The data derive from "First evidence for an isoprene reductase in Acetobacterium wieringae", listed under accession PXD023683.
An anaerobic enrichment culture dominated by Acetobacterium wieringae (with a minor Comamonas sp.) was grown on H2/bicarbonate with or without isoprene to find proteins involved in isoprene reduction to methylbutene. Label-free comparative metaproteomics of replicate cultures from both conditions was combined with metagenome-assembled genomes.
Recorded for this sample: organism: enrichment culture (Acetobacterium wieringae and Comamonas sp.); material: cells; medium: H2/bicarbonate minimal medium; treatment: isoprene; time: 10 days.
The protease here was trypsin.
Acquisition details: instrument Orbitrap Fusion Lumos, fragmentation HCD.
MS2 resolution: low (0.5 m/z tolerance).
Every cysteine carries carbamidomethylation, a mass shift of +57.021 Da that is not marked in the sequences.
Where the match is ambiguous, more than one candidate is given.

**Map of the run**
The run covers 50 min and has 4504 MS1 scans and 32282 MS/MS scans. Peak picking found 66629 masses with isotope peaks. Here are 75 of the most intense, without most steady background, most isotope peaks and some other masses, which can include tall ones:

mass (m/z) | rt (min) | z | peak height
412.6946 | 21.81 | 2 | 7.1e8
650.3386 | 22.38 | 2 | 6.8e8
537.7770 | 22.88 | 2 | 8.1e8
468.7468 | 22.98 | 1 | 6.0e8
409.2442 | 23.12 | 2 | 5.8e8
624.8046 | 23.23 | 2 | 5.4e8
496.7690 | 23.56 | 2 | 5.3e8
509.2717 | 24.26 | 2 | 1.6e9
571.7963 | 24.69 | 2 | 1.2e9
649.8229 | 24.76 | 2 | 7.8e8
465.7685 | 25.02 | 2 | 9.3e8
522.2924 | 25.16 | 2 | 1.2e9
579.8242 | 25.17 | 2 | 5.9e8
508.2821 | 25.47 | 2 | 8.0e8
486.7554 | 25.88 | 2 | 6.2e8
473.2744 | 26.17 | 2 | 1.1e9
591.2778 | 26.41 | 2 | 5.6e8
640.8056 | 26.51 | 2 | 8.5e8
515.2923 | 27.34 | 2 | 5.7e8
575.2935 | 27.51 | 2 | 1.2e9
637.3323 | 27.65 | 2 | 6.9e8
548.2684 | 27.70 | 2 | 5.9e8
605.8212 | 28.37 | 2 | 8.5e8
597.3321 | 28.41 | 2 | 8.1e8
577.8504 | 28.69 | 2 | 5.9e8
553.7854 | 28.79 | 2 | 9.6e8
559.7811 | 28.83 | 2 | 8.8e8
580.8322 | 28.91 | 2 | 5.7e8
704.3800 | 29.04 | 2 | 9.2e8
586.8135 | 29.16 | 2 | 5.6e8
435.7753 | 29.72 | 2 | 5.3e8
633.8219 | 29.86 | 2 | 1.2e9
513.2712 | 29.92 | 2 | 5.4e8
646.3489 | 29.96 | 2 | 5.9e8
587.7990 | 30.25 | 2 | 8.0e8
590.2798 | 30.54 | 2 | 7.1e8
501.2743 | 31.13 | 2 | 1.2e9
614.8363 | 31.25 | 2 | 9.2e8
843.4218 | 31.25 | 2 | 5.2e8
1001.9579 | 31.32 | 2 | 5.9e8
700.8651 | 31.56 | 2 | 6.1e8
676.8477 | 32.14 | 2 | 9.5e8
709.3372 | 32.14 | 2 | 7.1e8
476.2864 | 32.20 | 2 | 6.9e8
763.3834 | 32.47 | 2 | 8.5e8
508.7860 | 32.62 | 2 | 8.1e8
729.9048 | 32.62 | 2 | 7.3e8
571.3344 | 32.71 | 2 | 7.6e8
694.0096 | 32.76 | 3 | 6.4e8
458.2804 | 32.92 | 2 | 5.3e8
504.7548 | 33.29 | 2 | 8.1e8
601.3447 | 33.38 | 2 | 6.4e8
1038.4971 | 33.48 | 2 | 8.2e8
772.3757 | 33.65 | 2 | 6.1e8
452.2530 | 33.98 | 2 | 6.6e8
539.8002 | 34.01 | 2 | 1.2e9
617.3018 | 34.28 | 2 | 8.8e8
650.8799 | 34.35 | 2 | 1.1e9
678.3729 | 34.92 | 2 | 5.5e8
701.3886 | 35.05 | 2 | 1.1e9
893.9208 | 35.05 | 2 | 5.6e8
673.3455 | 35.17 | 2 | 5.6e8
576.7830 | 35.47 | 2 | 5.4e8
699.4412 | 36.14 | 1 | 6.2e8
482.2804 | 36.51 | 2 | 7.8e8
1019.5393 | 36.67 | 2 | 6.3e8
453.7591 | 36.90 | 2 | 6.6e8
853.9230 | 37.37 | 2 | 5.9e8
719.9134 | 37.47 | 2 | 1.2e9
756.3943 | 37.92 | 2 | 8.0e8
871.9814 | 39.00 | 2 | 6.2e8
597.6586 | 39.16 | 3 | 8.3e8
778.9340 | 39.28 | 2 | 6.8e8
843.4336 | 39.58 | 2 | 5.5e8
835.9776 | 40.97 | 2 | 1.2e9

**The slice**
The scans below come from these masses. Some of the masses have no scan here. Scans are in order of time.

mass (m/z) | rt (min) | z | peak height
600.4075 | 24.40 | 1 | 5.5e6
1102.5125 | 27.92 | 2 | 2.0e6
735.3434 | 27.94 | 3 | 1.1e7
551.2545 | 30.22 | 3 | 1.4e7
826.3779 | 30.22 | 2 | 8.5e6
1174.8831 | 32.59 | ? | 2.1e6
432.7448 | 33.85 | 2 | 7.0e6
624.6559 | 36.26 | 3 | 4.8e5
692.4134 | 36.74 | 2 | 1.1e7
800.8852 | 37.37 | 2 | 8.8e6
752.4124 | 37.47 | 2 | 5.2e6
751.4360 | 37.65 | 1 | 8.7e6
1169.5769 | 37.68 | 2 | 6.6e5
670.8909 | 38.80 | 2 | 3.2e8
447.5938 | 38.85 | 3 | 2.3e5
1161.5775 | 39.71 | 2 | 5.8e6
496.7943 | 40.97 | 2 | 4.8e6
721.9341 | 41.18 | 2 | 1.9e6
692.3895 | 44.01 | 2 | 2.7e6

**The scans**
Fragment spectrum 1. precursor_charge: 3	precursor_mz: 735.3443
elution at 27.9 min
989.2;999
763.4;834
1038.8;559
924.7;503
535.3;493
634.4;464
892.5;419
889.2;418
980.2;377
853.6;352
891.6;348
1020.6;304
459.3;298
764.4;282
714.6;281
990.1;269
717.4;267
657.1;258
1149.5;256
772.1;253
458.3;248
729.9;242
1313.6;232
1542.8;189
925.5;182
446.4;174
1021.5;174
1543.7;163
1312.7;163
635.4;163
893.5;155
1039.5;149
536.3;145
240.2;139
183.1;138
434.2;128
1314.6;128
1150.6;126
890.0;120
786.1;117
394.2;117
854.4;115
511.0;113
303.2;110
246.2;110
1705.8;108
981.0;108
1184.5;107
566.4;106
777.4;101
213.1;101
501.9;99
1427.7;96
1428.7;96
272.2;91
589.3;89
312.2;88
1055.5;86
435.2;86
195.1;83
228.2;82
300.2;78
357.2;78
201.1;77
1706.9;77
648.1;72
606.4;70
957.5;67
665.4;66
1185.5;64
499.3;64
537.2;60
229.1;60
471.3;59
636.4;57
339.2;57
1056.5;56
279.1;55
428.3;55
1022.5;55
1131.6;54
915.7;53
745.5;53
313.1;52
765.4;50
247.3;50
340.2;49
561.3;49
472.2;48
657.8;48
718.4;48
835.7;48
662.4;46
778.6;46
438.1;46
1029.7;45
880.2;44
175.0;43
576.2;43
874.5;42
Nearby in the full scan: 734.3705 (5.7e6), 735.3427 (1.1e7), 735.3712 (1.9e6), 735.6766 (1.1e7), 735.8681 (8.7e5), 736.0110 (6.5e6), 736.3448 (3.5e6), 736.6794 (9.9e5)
First choice: KVEAAYDDYEEKEVTMAGR
ID confidence: 99%
Annotated peaks:
  228.2 b2+
  303.2 y3+
  339.2 b3-H2O+
  357.2 b3+
  428.3 b4+
  434.2 y4+
  446.4 y8++
  499.3 b5+
  501.9 y9-H2O++
  511.0 y9++
  535.3 y5+
  536.3 y5+ isotope
  566.4 y10-H2O++
  634.4 y6+
  635.4 y6+ isotope
  657.1 y11++
  662.4 b6+
  714.6 y12++
  745.5 y7-H2O+
  763.4 y7+
  764.4 y7+ isotope
  772.1 y13++
  786.1 b13++
  835.7 b14++
  853.6 y14++
  889.2 y15++
  891.6 y8+
  892.5 b8+
  893.5 b8+ isotope
  924.7 y16++
  980.2 y17-H2O++
  989.2 y17++
  1020.6 y9+
  1021.5 y9+ isotope
  1029.7 y18-H2O++
  1038.8 y18++
  1055.5 b9+
  1056.5 b9+ isotope
  1131.6 y10-H2O+
  1149.5 y10+
  1150.6 y10+ isotope
  1184.5 b10+
  1185.5 b10+ isotope
  1312.7 y11+
  1313.6 b11+
  1314.6 b11+ isotope
  1427.7 y12+
  1428.7 y12+ isotope
  1542.8 y13+
  1543.7 y13+ isotope
  1705.8 y14+
  1706.9 y14+ isotope

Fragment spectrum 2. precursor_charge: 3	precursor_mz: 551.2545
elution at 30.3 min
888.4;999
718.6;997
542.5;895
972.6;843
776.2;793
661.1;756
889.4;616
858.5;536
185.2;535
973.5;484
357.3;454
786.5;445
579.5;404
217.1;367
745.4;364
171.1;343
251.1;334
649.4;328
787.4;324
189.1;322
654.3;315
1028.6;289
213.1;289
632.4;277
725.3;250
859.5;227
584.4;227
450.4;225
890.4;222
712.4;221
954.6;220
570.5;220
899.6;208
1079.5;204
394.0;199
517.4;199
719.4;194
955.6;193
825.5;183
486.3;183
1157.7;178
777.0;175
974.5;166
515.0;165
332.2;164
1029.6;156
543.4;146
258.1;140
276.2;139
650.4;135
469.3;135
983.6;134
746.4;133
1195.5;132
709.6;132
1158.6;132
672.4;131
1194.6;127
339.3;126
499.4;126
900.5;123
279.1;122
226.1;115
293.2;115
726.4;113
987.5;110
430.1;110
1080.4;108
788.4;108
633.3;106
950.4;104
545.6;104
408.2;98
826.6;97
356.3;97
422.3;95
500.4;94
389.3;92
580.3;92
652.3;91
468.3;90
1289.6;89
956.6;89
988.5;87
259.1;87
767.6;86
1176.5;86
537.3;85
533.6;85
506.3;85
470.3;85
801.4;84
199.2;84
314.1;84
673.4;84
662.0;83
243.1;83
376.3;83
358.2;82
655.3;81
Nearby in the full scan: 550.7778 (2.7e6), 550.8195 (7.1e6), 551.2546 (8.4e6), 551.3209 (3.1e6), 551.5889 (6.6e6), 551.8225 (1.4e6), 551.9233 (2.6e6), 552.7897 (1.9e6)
First choice: TDDYEELHYEPIK
ID confidence: 99%
Annotated peaks:
  189.1 a2+
  217.1 b2+
  314.1 b3-H2O+
  332.2 b3+
  339.3 y3-H2O+
  357.3 y3+
  358.2 y3+ isotope
  394.0 y6++
  450.4 y7++
  468.3 y4-H2O+
  469.3 y4-NH3+
  486.3 y4+
  515.0 y8++
  545.6 prec-H2O+++
  579.5 y9++
  632.4 y5-NH3+
  633.3 y5-NH3+ isotope
  649.4 y5+
  650.4 y5+ isotope
  661.1 y10++
  718.6 y11++
  776.2 y12++
  786.5 y6+
  899.6 y7+
  900.5 y7+ isotope
  1028.6 y8+
  1029.6 y8+ isotope
  1157.7 y9+
  1158.6 y9+ isotope

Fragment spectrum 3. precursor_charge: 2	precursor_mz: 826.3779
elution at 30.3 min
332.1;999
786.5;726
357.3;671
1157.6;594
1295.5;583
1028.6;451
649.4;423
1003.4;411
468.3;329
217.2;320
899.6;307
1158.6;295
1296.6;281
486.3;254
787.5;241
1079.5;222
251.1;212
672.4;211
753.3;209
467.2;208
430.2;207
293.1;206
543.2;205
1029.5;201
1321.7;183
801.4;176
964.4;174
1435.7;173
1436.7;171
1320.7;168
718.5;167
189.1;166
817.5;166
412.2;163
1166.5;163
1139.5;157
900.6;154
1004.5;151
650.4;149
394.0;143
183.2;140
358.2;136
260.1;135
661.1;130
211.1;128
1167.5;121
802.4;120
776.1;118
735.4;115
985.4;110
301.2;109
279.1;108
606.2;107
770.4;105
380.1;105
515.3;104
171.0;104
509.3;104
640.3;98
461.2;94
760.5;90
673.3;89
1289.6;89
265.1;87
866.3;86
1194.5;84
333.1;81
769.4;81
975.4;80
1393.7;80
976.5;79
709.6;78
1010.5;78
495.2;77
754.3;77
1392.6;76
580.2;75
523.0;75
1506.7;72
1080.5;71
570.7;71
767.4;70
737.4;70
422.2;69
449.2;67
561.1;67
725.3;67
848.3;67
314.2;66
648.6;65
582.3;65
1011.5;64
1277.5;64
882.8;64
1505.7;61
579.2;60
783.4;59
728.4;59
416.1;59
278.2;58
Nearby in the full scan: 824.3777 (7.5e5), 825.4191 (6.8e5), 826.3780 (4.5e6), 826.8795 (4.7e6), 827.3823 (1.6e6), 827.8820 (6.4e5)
Same neutral mass as scan 2, in a different charge state and at about the same time. Shared peaks include that scan's y6+, y6++, y7+, y8+, y9+, y10++, y11++ and y12++.
First choice: TDDYEELHYEPIK
ID confidence: 99%
Annotated peaks:
  189.1 a2+
  217.2 b2+
  260.1 y2+
  314.2 b3-H2O+
  332.1 b3+
  357.3 y3+
  358.2 y3+ isotope
  394.0 y6++
  467.2 a4+
  468.3 y4-H2O+
  486.3 y4+
  495.2 b4+
  606.2 b5-H2O+
  649.4 y5+
  650.4 y5+ isotope
  661.1 y10++
  709.6 y11-H2O++
  718.5 y11++
  725.3 a6+
  735.4 b6-H2O+
  753.3 b6+
  754.3 b6+ isotope
  769.4 y6-NH3+
  776.1 y12++
  786.5 y6+
  787.5 y6+ isotope
  817.5 prec-H2O++
  848.3 b7-H2O+
  866.3 b7+
  899.6 y7+
  900.6 y7+ isotope
  985.4 b8-H2O+
  1003.4 b8+
  1004.5 b8+ isotope
  1028.6 y8+
  1029.5 y8+ isotope
  1157.6 y9+
  1158.6 y9+ isotope
  1166.5 b9+
  1167.5 b9+ isotope
  1277.5 b10-H2O+
  1295.5 b10+
  1296.6 b10+ isotope
  1320.7 y10+
  1392.6 b11+
  1393.7 b11+ isotope
  1435.7 y11+
  1436.7 y11+ isotope
  1505.7 b12+
  1506.7 b12+ isotope

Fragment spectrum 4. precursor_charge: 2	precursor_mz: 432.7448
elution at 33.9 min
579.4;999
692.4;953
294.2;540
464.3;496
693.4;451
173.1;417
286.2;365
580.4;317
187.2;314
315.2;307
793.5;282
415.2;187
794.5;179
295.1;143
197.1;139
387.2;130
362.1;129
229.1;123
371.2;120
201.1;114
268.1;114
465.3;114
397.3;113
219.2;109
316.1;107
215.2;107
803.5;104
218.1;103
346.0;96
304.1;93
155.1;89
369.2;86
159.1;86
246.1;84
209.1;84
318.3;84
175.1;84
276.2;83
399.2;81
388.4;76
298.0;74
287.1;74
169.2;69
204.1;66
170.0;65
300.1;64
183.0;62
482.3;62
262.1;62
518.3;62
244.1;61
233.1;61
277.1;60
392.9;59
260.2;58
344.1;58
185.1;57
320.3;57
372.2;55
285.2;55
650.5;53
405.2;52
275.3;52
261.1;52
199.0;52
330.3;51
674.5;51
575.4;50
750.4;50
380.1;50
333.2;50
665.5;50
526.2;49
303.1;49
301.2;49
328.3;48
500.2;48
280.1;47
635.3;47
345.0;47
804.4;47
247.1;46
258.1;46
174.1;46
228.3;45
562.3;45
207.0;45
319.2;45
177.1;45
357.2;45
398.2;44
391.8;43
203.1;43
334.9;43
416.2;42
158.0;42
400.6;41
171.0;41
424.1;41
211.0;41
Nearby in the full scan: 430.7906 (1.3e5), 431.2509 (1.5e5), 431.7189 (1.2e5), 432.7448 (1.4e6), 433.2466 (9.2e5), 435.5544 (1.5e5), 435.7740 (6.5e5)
First choice: ATIDGLFK
ID confidence: 95%
Annotated peaks:
  155.1 b2-H2O+
  173.1 b2+
  268.1 b3-H2O+
  276.2 y2-H2O+
  286.2 b3+
  294.2 y2+
  397.3 y7++
  464.3 y4+
  465.3 y4+ isotope
  562.3 y5-NH3+
  579.4 y5+
  580.4 y5+ isotope
  674.5 y6-H2O+
  692.4 y6+
  693.4 y6+ isotope
  793.5 y7+
  794.5 y7+ isotope

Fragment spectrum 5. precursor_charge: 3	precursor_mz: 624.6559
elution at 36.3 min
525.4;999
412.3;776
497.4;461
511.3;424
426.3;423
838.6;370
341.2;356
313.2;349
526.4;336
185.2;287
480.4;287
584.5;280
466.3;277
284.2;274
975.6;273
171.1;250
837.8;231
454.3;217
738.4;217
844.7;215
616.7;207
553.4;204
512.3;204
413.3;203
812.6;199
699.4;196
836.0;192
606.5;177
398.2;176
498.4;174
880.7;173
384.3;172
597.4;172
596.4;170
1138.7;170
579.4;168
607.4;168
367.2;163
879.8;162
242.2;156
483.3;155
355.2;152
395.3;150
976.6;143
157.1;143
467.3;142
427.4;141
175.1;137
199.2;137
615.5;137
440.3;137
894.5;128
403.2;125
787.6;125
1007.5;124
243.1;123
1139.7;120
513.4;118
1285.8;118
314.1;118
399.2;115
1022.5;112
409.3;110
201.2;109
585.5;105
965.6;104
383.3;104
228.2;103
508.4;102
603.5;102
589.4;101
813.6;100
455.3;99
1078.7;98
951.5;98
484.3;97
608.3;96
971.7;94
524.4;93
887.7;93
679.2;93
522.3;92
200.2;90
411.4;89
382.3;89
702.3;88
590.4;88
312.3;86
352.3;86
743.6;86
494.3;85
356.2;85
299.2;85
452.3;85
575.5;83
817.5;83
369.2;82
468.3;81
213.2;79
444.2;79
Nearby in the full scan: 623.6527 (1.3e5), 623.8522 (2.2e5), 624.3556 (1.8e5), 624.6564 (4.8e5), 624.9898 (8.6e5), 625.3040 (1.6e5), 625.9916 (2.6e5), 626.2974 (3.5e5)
First choice: IADSEAFYYLDAPLKR
ID confidence: 99%
Annotated peaks:
  157.1 a2+ or y1-H2O+
  175.1 y1+
  185.2 b2+
  369.2 b4-H2O+
  525.4 y13+++
  584.5 y5+
  585.5 y5+ isotope
  679.2 y11++
  699.4 y6+
  743.6 y12++
  812.6 y7+
  813.6 y7+ isotope
  844.7 y14++
  975.6 y8+
  976.6 y8+ isotope
  1138.7 y9+
  1139.7 y9+ isotope
  1285.8 y10+

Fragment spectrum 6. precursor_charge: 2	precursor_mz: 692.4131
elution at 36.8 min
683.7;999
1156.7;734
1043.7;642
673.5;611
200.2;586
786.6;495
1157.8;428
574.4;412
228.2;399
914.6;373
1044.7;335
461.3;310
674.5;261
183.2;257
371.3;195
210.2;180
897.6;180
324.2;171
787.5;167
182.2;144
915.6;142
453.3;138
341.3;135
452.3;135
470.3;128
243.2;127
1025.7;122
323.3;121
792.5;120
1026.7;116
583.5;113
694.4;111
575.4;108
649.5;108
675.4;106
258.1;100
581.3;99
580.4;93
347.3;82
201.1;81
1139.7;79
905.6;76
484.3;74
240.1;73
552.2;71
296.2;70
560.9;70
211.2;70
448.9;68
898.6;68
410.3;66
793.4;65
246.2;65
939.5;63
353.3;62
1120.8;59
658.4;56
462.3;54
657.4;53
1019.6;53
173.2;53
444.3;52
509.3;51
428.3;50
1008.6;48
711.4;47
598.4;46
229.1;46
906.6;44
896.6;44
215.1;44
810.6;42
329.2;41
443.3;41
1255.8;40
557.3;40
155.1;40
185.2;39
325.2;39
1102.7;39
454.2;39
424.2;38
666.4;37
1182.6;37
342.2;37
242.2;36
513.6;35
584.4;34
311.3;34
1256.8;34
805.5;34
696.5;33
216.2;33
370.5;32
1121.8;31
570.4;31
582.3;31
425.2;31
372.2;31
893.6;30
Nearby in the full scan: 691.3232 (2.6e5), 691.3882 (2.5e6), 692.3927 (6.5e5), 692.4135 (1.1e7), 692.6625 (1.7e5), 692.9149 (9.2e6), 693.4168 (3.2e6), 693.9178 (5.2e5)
First choice: QVIEQIVINTVK
ID confidence: 99%
Annotated peaks:
  200.2 a2+
  210.2 b2-H2O+
  228.2 b2+
  246.2 y2+
  323.3 b3-H2O+
  324.2 b3-NH3+
  329.2 y3-H2O+
  341.3 b3+
  347.3 y3+
  443.3 y4-H2O+
  444.3 y4-NH3+
  452.3 b4-H2O+
  453.3 b4-NH3+
  454.2 b4-NH3+ isotope
  461.3 y4+
  462.3 y4+ isotope
  470.3 b4+
  557.3 y5-NH3+
  574.4 y5+
  575.4 y5+ isotope
  580.4 b5-H2O+
  581.3 b5-NH3+
  582.3 b5-NH3+ isotope
  598.4 b5+
  673.5 y6+
  674.5 y6+ isotope
  683.7 prec-H2O++
  694.4 b6-NH3+
  711.4 b6+
  786.6 y7+
  787.5 y7+ isotope
  792.5 b7-H2O+
  810.6 b7+
  896.6 y8-H2O+
  897.6 y8-NH3+
  898.6 y8-NH3+ isotope
  905.6 b8-H2O+
  914.6 y8+
  915.6 y8+ isotope
  1019.6 b9-H2O+
  1025.7 y9-H2O+
  1043.7 y9+
  1044.7 y9+ isotope
  1139.7 y10-NH3+
  1156.7 y10+
  1157.8 y10+ isotope
  1255.8 y11+
  1256.8 y11+ isotope

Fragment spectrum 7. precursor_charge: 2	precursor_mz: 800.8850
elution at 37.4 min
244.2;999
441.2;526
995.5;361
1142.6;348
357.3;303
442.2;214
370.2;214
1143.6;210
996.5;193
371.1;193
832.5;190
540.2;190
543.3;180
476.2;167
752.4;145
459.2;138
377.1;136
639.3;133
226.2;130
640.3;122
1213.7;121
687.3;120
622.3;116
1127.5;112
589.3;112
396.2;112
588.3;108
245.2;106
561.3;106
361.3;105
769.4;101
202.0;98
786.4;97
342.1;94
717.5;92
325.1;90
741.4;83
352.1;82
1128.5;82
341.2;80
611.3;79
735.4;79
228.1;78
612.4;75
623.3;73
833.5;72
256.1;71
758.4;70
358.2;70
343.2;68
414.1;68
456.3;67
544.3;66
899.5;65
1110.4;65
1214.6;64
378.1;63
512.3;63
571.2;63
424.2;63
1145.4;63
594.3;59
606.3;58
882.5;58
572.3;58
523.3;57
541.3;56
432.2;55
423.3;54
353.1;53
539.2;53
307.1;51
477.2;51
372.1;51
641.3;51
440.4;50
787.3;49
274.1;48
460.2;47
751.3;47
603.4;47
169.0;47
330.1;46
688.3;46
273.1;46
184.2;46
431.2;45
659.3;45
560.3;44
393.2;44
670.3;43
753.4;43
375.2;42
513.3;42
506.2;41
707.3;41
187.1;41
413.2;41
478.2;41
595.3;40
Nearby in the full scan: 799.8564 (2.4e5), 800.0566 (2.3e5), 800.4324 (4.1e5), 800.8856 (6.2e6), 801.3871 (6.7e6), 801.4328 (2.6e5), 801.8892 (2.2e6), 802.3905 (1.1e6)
First choice: EGSNAFYDNFVIPK
ID confidence: 99%
Annotated peaks:
  169.0 b2-H2O+
  187.1 b2+
  226.2 y2-H2O+
  244.2 y2+
  256.1 b3-H2O+
  274.1 b3+
  357.3 y3+
  358.2 y3+ isotope
  370.2 b4-H2O+
  431.2 a5+
  441.2 b5-H2O+
  456.3 y4+
  459.2 b5+
  460.2 b5+ isotope
  588.3 b6-H2O+
  589.3 b6-NH3+
  603.4 y5+
  606.3 b6+
  717.5 y6+
  741.4 a7+
  751.3 b7-H2O+
  752.4 b7-NH3+
  753.4 b7-NH3+ isotope
  769.4 b7+
  832.5 y7+
  833.5 y7+ isotope
  995.5 y8+
  996.5 y8+ isotope
  1127.5 b10-H2O+
  1142.6 y9+
  1143.6 y9+ isotope
  1145.4 b10+
  1213.7 y10+
  1214.6 y10+ isotope

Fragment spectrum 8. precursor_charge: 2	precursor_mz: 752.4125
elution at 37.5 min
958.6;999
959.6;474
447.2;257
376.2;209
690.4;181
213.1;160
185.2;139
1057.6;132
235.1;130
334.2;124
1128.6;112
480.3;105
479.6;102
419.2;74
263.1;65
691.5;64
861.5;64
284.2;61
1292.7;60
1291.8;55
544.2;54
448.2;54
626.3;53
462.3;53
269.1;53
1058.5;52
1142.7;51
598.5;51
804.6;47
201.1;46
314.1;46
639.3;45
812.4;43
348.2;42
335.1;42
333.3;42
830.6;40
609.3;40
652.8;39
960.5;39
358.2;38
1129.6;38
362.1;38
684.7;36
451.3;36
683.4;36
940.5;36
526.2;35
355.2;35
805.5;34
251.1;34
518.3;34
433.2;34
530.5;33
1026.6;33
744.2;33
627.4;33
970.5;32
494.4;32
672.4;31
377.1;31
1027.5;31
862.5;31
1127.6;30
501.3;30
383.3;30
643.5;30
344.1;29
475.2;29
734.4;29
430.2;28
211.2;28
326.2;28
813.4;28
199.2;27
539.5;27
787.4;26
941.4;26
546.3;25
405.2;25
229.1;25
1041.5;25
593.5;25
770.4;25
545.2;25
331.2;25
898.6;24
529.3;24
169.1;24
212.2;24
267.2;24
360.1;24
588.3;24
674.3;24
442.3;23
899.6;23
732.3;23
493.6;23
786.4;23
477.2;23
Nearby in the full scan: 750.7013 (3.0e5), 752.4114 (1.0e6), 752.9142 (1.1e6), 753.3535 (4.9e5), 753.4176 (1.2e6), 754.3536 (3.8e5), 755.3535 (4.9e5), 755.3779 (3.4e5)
First choice: LVYAVPGNPLFGEK
ID confidence: 99%
Annotated peaks:
  185.2 a2+
  213.1 b2+
  333.3 y3+
  348.2 a3+
  358.2 b3-H2O+
  376.2 b3+
  377.1 b3+ isotope
  419.2 a4+
  447.2 b4+
  448.2 b4+ isotope
  462.3 y4-H2O+
  479.6 y9++
  480.3 y4+
  518.3 a5+
  546.3 b5+
  593.5 y5+
  643.5 b6+
  690.4 y6+
  691.5 y6+ isotope
  861.5 y8+
  862.5 y8+ isotope
  940.5 y9-H2O+
  941.4 y9-H2O+ isotope
  958.6 y9+
  959.6 y9+ isotope
  1057.6 y10+
  1058.5 y10+ isotope
  1128.6 y11+
  1129.6 y11+ isotope
  1291.8 y12+

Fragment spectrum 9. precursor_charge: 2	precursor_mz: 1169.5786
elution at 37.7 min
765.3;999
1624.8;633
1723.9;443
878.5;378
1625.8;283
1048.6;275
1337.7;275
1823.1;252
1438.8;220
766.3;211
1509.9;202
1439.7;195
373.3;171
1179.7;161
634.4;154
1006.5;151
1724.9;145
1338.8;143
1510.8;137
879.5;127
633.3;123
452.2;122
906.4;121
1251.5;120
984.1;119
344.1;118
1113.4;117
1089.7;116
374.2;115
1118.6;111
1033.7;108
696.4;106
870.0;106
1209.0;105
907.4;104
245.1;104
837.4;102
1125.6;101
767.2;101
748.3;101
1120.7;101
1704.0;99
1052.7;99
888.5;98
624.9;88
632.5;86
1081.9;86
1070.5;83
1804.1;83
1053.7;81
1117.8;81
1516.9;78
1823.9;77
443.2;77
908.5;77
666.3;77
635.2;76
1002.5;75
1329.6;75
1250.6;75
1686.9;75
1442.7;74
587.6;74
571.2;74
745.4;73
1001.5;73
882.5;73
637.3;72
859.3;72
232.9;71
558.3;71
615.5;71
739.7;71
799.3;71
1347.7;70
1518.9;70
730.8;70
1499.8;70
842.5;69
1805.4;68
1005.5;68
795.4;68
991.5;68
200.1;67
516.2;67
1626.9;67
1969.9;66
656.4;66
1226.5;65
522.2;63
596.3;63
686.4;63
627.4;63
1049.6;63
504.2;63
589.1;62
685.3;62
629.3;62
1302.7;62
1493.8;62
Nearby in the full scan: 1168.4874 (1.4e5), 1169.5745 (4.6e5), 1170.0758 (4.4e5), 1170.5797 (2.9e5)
First choice: LGTPM[Oxidation]VVDATSAMGILPSENYR
ID confidence: 99%
Annotated peaks:
  452.2 y3+
  516.2 b5+
  615.5 b6+
  686.4 a7+
  696.4 b7-H2O+
  748.3 y6-NH3+
  765.3 y6+
  766.3 y6+ isotope
  878.5 y7+
  879.5 y7+ isotope
  882.5 b9-H2O+
  991.5 y8+
  1001.5 b10+
  1048.6 y9+
  1049.6 y9+ isotope
  1070.5 b11-H2O+
  1113.4 y21++
  1179.7 y10+
  1250.6 y11+
  1329.6 b14-H2O+
  1337.7 y12+
  1338.8 y12+ isotope
  1347.7 b14+
  1438.8 y13+
  1439.7 y13+ isotope
  1442.7 b15-H2O+
  1509.9 y14+
  1510.8 y14+ isotope
  1624.8 y15+
  1625.8 y15+ isotope
  1723.9 y16+
  1724.9 y16+ isotope
  1823.1 y17+
  1823.9 y17+ isotope
  1969.9 y18+

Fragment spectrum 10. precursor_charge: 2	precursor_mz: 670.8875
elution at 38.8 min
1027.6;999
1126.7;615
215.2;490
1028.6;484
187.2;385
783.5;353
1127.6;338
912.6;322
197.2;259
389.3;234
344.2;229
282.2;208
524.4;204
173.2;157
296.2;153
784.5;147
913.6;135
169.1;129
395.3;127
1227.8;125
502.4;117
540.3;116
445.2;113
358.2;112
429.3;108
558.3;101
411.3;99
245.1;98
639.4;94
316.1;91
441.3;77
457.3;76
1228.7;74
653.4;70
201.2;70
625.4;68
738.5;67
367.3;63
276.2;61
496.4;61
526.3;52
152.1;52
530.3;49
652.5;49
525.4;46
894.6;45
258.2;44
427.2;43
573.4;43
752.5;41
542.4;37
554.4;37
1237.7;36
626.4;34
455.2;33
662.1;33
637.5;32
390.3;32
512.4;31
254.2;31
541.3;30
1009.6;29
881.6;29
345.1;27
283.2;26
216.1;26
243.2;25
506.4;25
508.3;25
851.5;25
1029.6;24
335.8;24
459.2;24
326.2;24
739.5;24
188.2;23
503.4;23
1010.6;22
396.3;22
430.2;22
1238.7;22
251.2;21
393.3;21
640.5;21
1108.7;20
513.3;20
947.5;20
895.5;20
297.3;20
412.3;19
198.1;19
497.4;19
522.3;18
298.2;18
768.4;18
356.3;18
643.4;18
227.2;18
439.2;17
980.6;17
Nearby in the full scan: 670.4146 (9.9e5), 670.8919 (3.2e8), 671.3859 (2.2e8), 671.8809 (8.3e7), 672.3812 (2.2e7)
First choice: LTVDEIPAILEK
ID confidence: 99%
Annotated peaks:
  187.2 a2+
  197.2 b2-H2O+
  215.2 b2+
  258.2 y2-H2O+
  276.2 y2+
  296.2 b3-H2O+
  335.8 y6++
  389.3 y3+
  390.3 y3+ isotope
  411.3 b4-H2O+
  429.3 b4+
  430.2 b4+ isotope
  502.4 y4+
  503.4 y4+ isotope
  530.3 a5+
  540.3 b5-H2O+
  541.3 b5-H2O+ isotope
  558.3 b5+
  573.4 y5+
  652.5 y6-H2O+
  768.4 b7+
  783.5 y7+
  784.5 y7+ isotope
  894.6 y8-H2O+
  912.6 y8+
  913.6 y8+ isotope
  1009.6 y9-H2O+
  1027.6 y9+
  1028.6 y9+ isotope
  1108.7 y10-H2O+
  1126.7 y10+
  1127.6 y10+ isotope
  1227.8 y11+
  1228.7 y11+ isotope

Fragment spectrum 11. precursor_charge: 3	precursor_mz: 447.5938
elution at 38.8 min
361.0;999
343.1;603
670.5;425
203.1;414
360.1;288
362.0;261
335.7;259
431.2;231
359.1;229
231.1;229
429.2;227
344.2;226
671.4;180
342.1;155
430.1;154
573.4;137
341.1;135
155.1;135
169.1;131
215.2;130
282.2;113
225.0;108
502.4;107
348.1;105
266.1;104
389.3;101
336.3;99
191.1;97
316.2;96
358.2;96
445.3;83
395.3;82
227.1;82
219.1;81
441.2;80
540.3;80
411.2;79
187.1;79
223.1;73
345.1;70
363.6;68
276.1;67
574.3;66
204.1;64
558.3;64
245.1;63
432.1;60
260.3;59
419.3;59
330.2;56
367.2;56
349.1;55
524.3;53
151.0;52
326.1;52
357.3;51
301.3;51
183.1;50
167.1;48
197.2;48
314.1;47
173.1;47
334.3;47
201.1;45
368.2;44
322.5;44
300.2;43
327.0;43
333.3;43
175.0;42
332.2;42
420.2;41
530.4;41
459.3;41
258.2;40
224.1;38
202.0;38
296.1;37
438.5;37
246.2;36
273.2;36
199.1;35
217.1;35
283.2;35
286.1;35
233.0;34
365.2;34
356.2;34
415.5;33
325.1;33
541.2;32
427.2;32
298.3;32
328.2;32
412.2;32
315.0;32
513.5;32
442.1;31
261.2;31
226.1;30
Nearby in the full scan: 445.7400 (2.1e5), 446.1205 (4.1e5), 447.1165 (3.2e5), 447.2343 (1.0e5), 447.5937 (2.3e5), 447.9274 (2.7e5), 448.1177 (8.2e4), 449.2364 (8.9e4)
Same neutral mass as scan 10, at another charge and at about the same time. Shared peaks include that scan's b2+, b4+, b5+, y3+, y4+, y5+ and y6++.
First choice: LTVDEIPAILEK
ID confidence: 99%
Annotated peaks:
  215.2 b2+
  335.7 y6++
  389.3 y3+
  429.2 b4+
  502.4 y4+
  558.3 b5+
  573.4 y5+
  574.3 y5+ isotope
  670.5 y6+

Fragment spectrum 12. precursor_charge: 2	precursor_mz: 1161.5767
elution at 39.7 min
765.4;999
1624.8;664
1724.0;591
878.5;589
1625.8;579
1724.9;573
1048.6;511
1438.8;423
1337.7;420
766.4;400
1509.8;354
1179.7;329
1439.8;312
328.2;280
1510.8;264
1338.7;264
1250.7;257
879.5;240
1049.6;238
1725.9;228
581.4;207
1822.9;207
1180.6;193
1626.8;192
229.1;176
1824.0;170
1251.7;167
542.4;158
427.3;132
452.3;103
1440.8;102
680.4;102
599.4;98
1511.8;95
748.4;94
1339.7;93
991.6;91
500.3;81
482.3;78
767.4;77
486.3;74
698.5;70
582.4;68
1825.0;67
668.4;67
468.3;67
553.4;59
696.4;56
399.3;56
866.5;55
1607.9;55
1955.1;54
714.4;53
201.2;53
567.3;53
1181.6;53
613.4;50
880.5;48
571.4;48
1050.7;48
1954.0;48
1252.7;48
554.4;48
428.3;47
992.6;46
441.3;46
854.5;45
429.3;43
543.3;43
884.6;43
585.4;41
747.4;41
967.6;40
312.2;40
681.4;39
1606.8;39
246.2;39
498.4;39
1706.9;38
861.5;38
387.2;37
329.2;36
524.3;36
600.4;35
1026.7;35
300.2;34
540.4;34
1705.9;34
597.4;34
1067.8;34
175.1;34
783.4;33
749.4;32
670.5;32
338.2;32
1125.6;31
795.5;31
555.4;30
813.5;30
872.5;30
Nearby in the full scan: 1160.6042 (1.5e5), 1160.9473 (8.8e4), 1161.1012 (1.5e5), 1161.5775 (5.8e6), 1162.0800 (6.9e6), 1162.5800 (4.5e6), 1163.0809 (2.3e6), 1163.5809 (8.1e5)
Compared with scan 9, this peptide measures about 16.00 Da lighter. Shared peaks include that scan's y10+, y11+, y12+, y13+, y14+, y15+, y16+ and y17+. Moved by the same mass: that scan's b5+ to 500.3, b6+ to 599.4, y18+ to 1954.0.
First choice: LGTPMVVDATSAMGILPSENYR
ID confidence: 99%
Annotated peaks:
  175.1 y1+
  338.2 y2+
  452.3 y3+
  482.3 b5-H2O+
  500.3 b5+
  571.4 a6+
  581.4 y4+ or b6-H2O+
  599.4 b6+
  600.4 b6+ isotope
  668.4 y5+
  670.5 a7+
  680.4 b7-H2O+
  698.5 b7+
  747.4 y6-H2O+
  748.4 y6-NH3+
  749.4 y6-NH3+ isotope
  765.4 y6+
  766.4 y6+ isotope
  795.5 b8-H2O+
  813.5 b8+
  861.5 y7-NH3+
  866.5 b9-H2O+
  878.5 y7+
  879.5 y7+ isotope
  884.6 b9+
  967.6 b10-H2O+
  991.6 y8+
  992.6 y8+ isotope
  1048.6 y9+
  1049.6 y9+ isotope
  1125.6 b12-H2O+
  1179.7 y10+
  1180.6 y10+ isotope
  1250.7 y11+
  1251.7 y11+ isotope
  1337.7 y12+
  1338.7 y12+ isotope
  1438.8 y13+
  1439.8 y13+ isotope
  1509.8 y14+
  1510.8 y14+ isotope
  1606.8 y15-H2O+
  1607.9 y15-NH3+
  1624.8 y15+
  1625.8 y15+ isotope
  1705.9 y16-H2O+
  1724.0 y16+
  1724.9 y16+ isotope
  1822.9 y17+
  1824.0 y17+ isotope
  1954.0 y18+
  1955.1 y18+ isotope

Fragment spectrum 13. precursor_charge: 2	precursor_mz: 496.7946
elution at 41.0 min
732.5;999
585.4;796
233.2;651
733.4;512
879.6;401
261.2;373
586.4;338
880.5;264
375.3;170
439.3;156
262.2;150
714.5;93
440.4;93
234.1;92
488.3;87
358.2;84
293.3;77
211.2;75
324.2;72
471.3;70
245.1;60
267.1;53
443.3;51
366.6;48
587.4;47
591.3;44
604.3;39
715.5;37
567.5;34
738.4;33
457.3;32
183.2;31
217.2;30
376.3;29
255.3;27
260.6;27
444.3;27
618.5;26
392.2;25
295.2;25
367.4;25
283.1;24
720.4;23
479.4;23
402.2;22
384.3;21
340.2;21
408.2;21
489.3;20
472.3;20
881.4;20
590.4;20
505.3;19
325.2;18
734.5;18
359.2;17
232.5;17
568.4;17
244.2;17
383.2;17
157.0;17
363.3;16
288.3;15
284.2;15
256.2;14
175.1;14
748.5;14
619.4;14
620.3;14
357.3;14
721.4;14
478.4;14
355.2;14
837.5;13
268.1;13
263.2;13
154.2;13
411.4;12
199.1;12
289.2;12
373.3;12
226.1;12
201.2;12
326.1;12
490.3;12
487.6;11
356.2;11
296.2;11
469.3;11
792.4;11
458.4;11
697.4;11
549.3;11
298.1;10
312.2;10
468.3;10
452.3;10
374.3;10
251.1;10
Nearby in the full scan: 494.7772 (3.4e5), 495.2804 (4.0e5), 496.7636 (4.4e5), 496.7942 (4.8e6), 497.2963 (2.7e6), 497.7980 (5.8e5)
First choice: IFFPLLDK
ID confidence: 99%
Annotated peaks:
  233.2 a2+
  261.2 b2+
  262.2 y2+
  293.3 y5++
  358.2 y3-NH3+
  359.2 y3-NH3+ isotope
  375.3 y3+
  376.3 y3+ isotope
  408.2 b3+
  471.3 y4-NH3+
  472.3 y4-NH3+ isotope
  488.3 y4+
  489.3 y4+ isotope
  567.5 y5-H2O+
  585.4 y5+
  586.4 y5+ isotope
  618.5 b5+
  714.5 y6-H2O+
  732.5 y6+
  733.4 y6+ isotope
  879.6 y7+
  880.5 y7+ isotope

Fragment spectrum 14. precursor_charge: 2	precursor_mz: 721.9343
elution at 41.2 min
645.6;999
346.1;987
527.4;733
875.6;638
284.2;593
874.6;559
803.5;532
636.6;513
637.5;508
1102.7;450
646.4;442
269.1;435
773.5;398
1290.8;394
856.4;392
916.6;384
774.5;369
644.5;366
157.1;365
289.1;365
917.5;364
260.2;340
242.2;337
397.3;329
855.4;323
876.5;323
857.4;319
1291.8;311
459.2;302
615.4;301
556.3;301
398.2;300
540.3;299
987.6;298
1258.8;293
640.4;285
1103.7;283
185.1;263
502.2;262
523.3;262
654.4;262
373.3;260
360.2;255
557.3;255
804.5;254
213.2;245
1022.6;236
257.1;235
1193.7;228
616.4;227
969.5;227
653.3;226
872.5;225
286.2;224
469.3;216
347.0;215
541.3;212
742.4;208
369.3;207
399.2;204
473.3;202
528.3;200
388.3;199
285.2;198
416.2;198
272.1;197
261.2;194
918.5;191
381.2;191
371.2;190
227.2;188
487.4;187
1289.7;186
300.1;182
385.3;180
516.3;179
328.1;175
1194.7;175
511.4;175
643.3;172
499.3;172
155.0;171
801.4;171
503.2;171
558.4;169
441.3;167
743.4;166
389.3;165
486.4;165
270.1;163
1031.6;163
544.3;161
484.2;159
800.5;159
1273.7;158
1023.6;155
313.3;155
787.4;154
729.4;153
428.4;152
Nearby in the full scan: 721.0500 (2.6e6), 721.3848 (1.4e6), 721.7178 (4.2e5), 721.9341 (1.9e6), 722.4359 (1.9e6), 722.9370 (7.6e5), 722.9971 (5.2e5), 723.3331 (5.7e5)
First choice: AIGVDALYLPIAVK
ID confidence: 90%
Annotated peaks:
  157.1 a2+
  185.1 b2+
  242.2 b3+
  313.3 a4+
  428.4 a5+
  499.3 a6+
  527.4 y5+
  528.3 y5+ isotope
  640.4 y6+ or b7+
  803.5 y7+
  804.5 y7+ isotope
  916.6 y8+ or b9+
  987.6 y9+
  1102.7 y10+
  1103.7 y10+ isotope
  1258.8 y12+

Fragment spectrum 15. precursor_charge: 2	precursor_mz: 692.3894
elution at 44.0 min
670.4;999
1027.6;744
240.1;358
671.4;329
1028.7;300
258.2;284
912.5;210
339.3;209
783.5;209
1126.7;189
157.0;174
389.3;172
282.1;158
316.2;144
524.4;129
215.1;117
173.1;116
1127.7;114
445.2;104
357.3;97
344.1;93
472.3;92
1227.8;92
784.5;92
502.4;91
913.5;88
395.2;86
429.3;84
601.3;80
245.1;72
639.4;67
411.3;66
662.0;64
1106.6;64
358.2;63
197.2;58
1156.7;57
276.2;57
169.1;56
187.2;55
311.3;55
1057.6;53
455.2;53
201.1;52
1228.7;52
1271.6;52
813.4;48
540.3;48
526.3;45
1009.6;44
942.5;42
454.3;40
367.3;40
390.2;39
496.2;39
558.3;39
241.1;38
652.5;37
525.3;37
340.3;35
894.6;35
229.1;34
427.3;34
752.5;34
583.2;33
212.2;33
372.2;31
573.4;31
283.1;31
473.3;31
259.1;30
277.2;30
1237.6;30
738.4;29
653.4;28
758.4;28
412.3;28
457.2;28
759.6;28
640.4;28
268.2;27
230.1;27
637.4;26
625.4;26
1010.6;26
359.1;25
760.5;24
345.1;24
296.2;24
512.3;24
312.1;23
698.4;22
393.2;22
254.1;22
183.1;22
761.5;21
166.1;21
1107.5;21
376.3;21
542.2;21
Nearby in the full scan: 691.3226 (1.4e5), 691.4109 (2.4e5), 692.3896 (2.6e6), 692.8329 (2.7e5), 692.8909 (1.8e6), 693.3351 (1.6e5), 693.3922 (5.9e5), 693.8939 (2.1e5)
Relative to scan 10, this peptide measures about 43.00 Da heavier. Shared peaks include scan 10's y2+, y3+, y4+, y7+, y8+, y9+, y10+ and y11+. Shifted by that mass: that scan's b2+ to 258.2, b4+ to 472.3, b5+ to 601.3.
First choice: [Carbamyl]-LTVDEIPAILEK
ID confidence: 85%
Annotated peaks:
  157.0 b1+
  240.1 b2-H2O+
  258.2 b2+
  276.2 y2+
  339.3 b3-H2O+
  357.3 b3+
  389.3 y3+
  390.2 y3+ isotope
  454.3 b4-H2O+
  472.3 b4+
  473.3 b4+ isotope
  502.4 y4+
  601.3 b5+
  652.5 y6-H2O+
  670.4 y6+
  671.4 y6+ isotope
  783.5 y7+
  784.5 y7+ isotope
  894.6 y8-H2O+
  912.5 y8+
  913.5 y8+ isotope
  1009.6 y9-H2O+
  1027.6 y9+
  1028.7 y9+ isotope
  1126.7 y10+
  1127.7 y10+ isotope
  1227.8 y11+
  1228.7 y11+ isotope
  1237.6 b11+

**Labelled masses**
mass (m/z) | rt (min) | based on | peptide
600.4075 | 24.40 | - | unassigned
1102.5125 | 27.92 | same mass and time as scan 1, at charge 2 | KVEAAYDDYEEKEVTMAGR
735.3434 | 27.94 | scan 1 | KVEAAYDDYEEKEVTMAGR
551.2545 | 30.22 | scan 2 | TDDYEELHYEPIK
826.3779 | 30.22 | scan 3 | TDDYEELHYEPIK
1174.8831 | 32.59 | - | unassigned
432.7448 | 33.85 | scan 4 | ATIDGLFK
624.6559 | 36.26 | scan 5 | IADSEAFYYLDAPLKR
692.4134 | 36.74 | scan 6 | QVIEQIVINTVK
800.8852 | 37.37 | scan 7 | EGSNAFYDNFVIPK
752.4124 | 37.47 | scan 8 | LVYAVPGNPLFGEK
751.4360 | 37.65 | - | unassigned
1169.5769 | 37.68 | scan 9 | LGTPM[Oxidation]VVDATSAMGILPSENYR
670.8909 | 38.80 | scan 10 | LTVDEIPAILEK
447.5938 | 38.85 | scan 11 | LTVDEIPAILEK
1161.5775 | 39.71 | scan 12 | LGTPMVVDATSAMGILPSENYR
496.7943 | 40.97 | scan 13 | IFFPLLDK
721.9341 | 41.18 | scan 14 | AIGVDALYLPIAVK
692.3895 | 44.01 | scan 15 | [Carbamyl]-LTVDEIPAILEK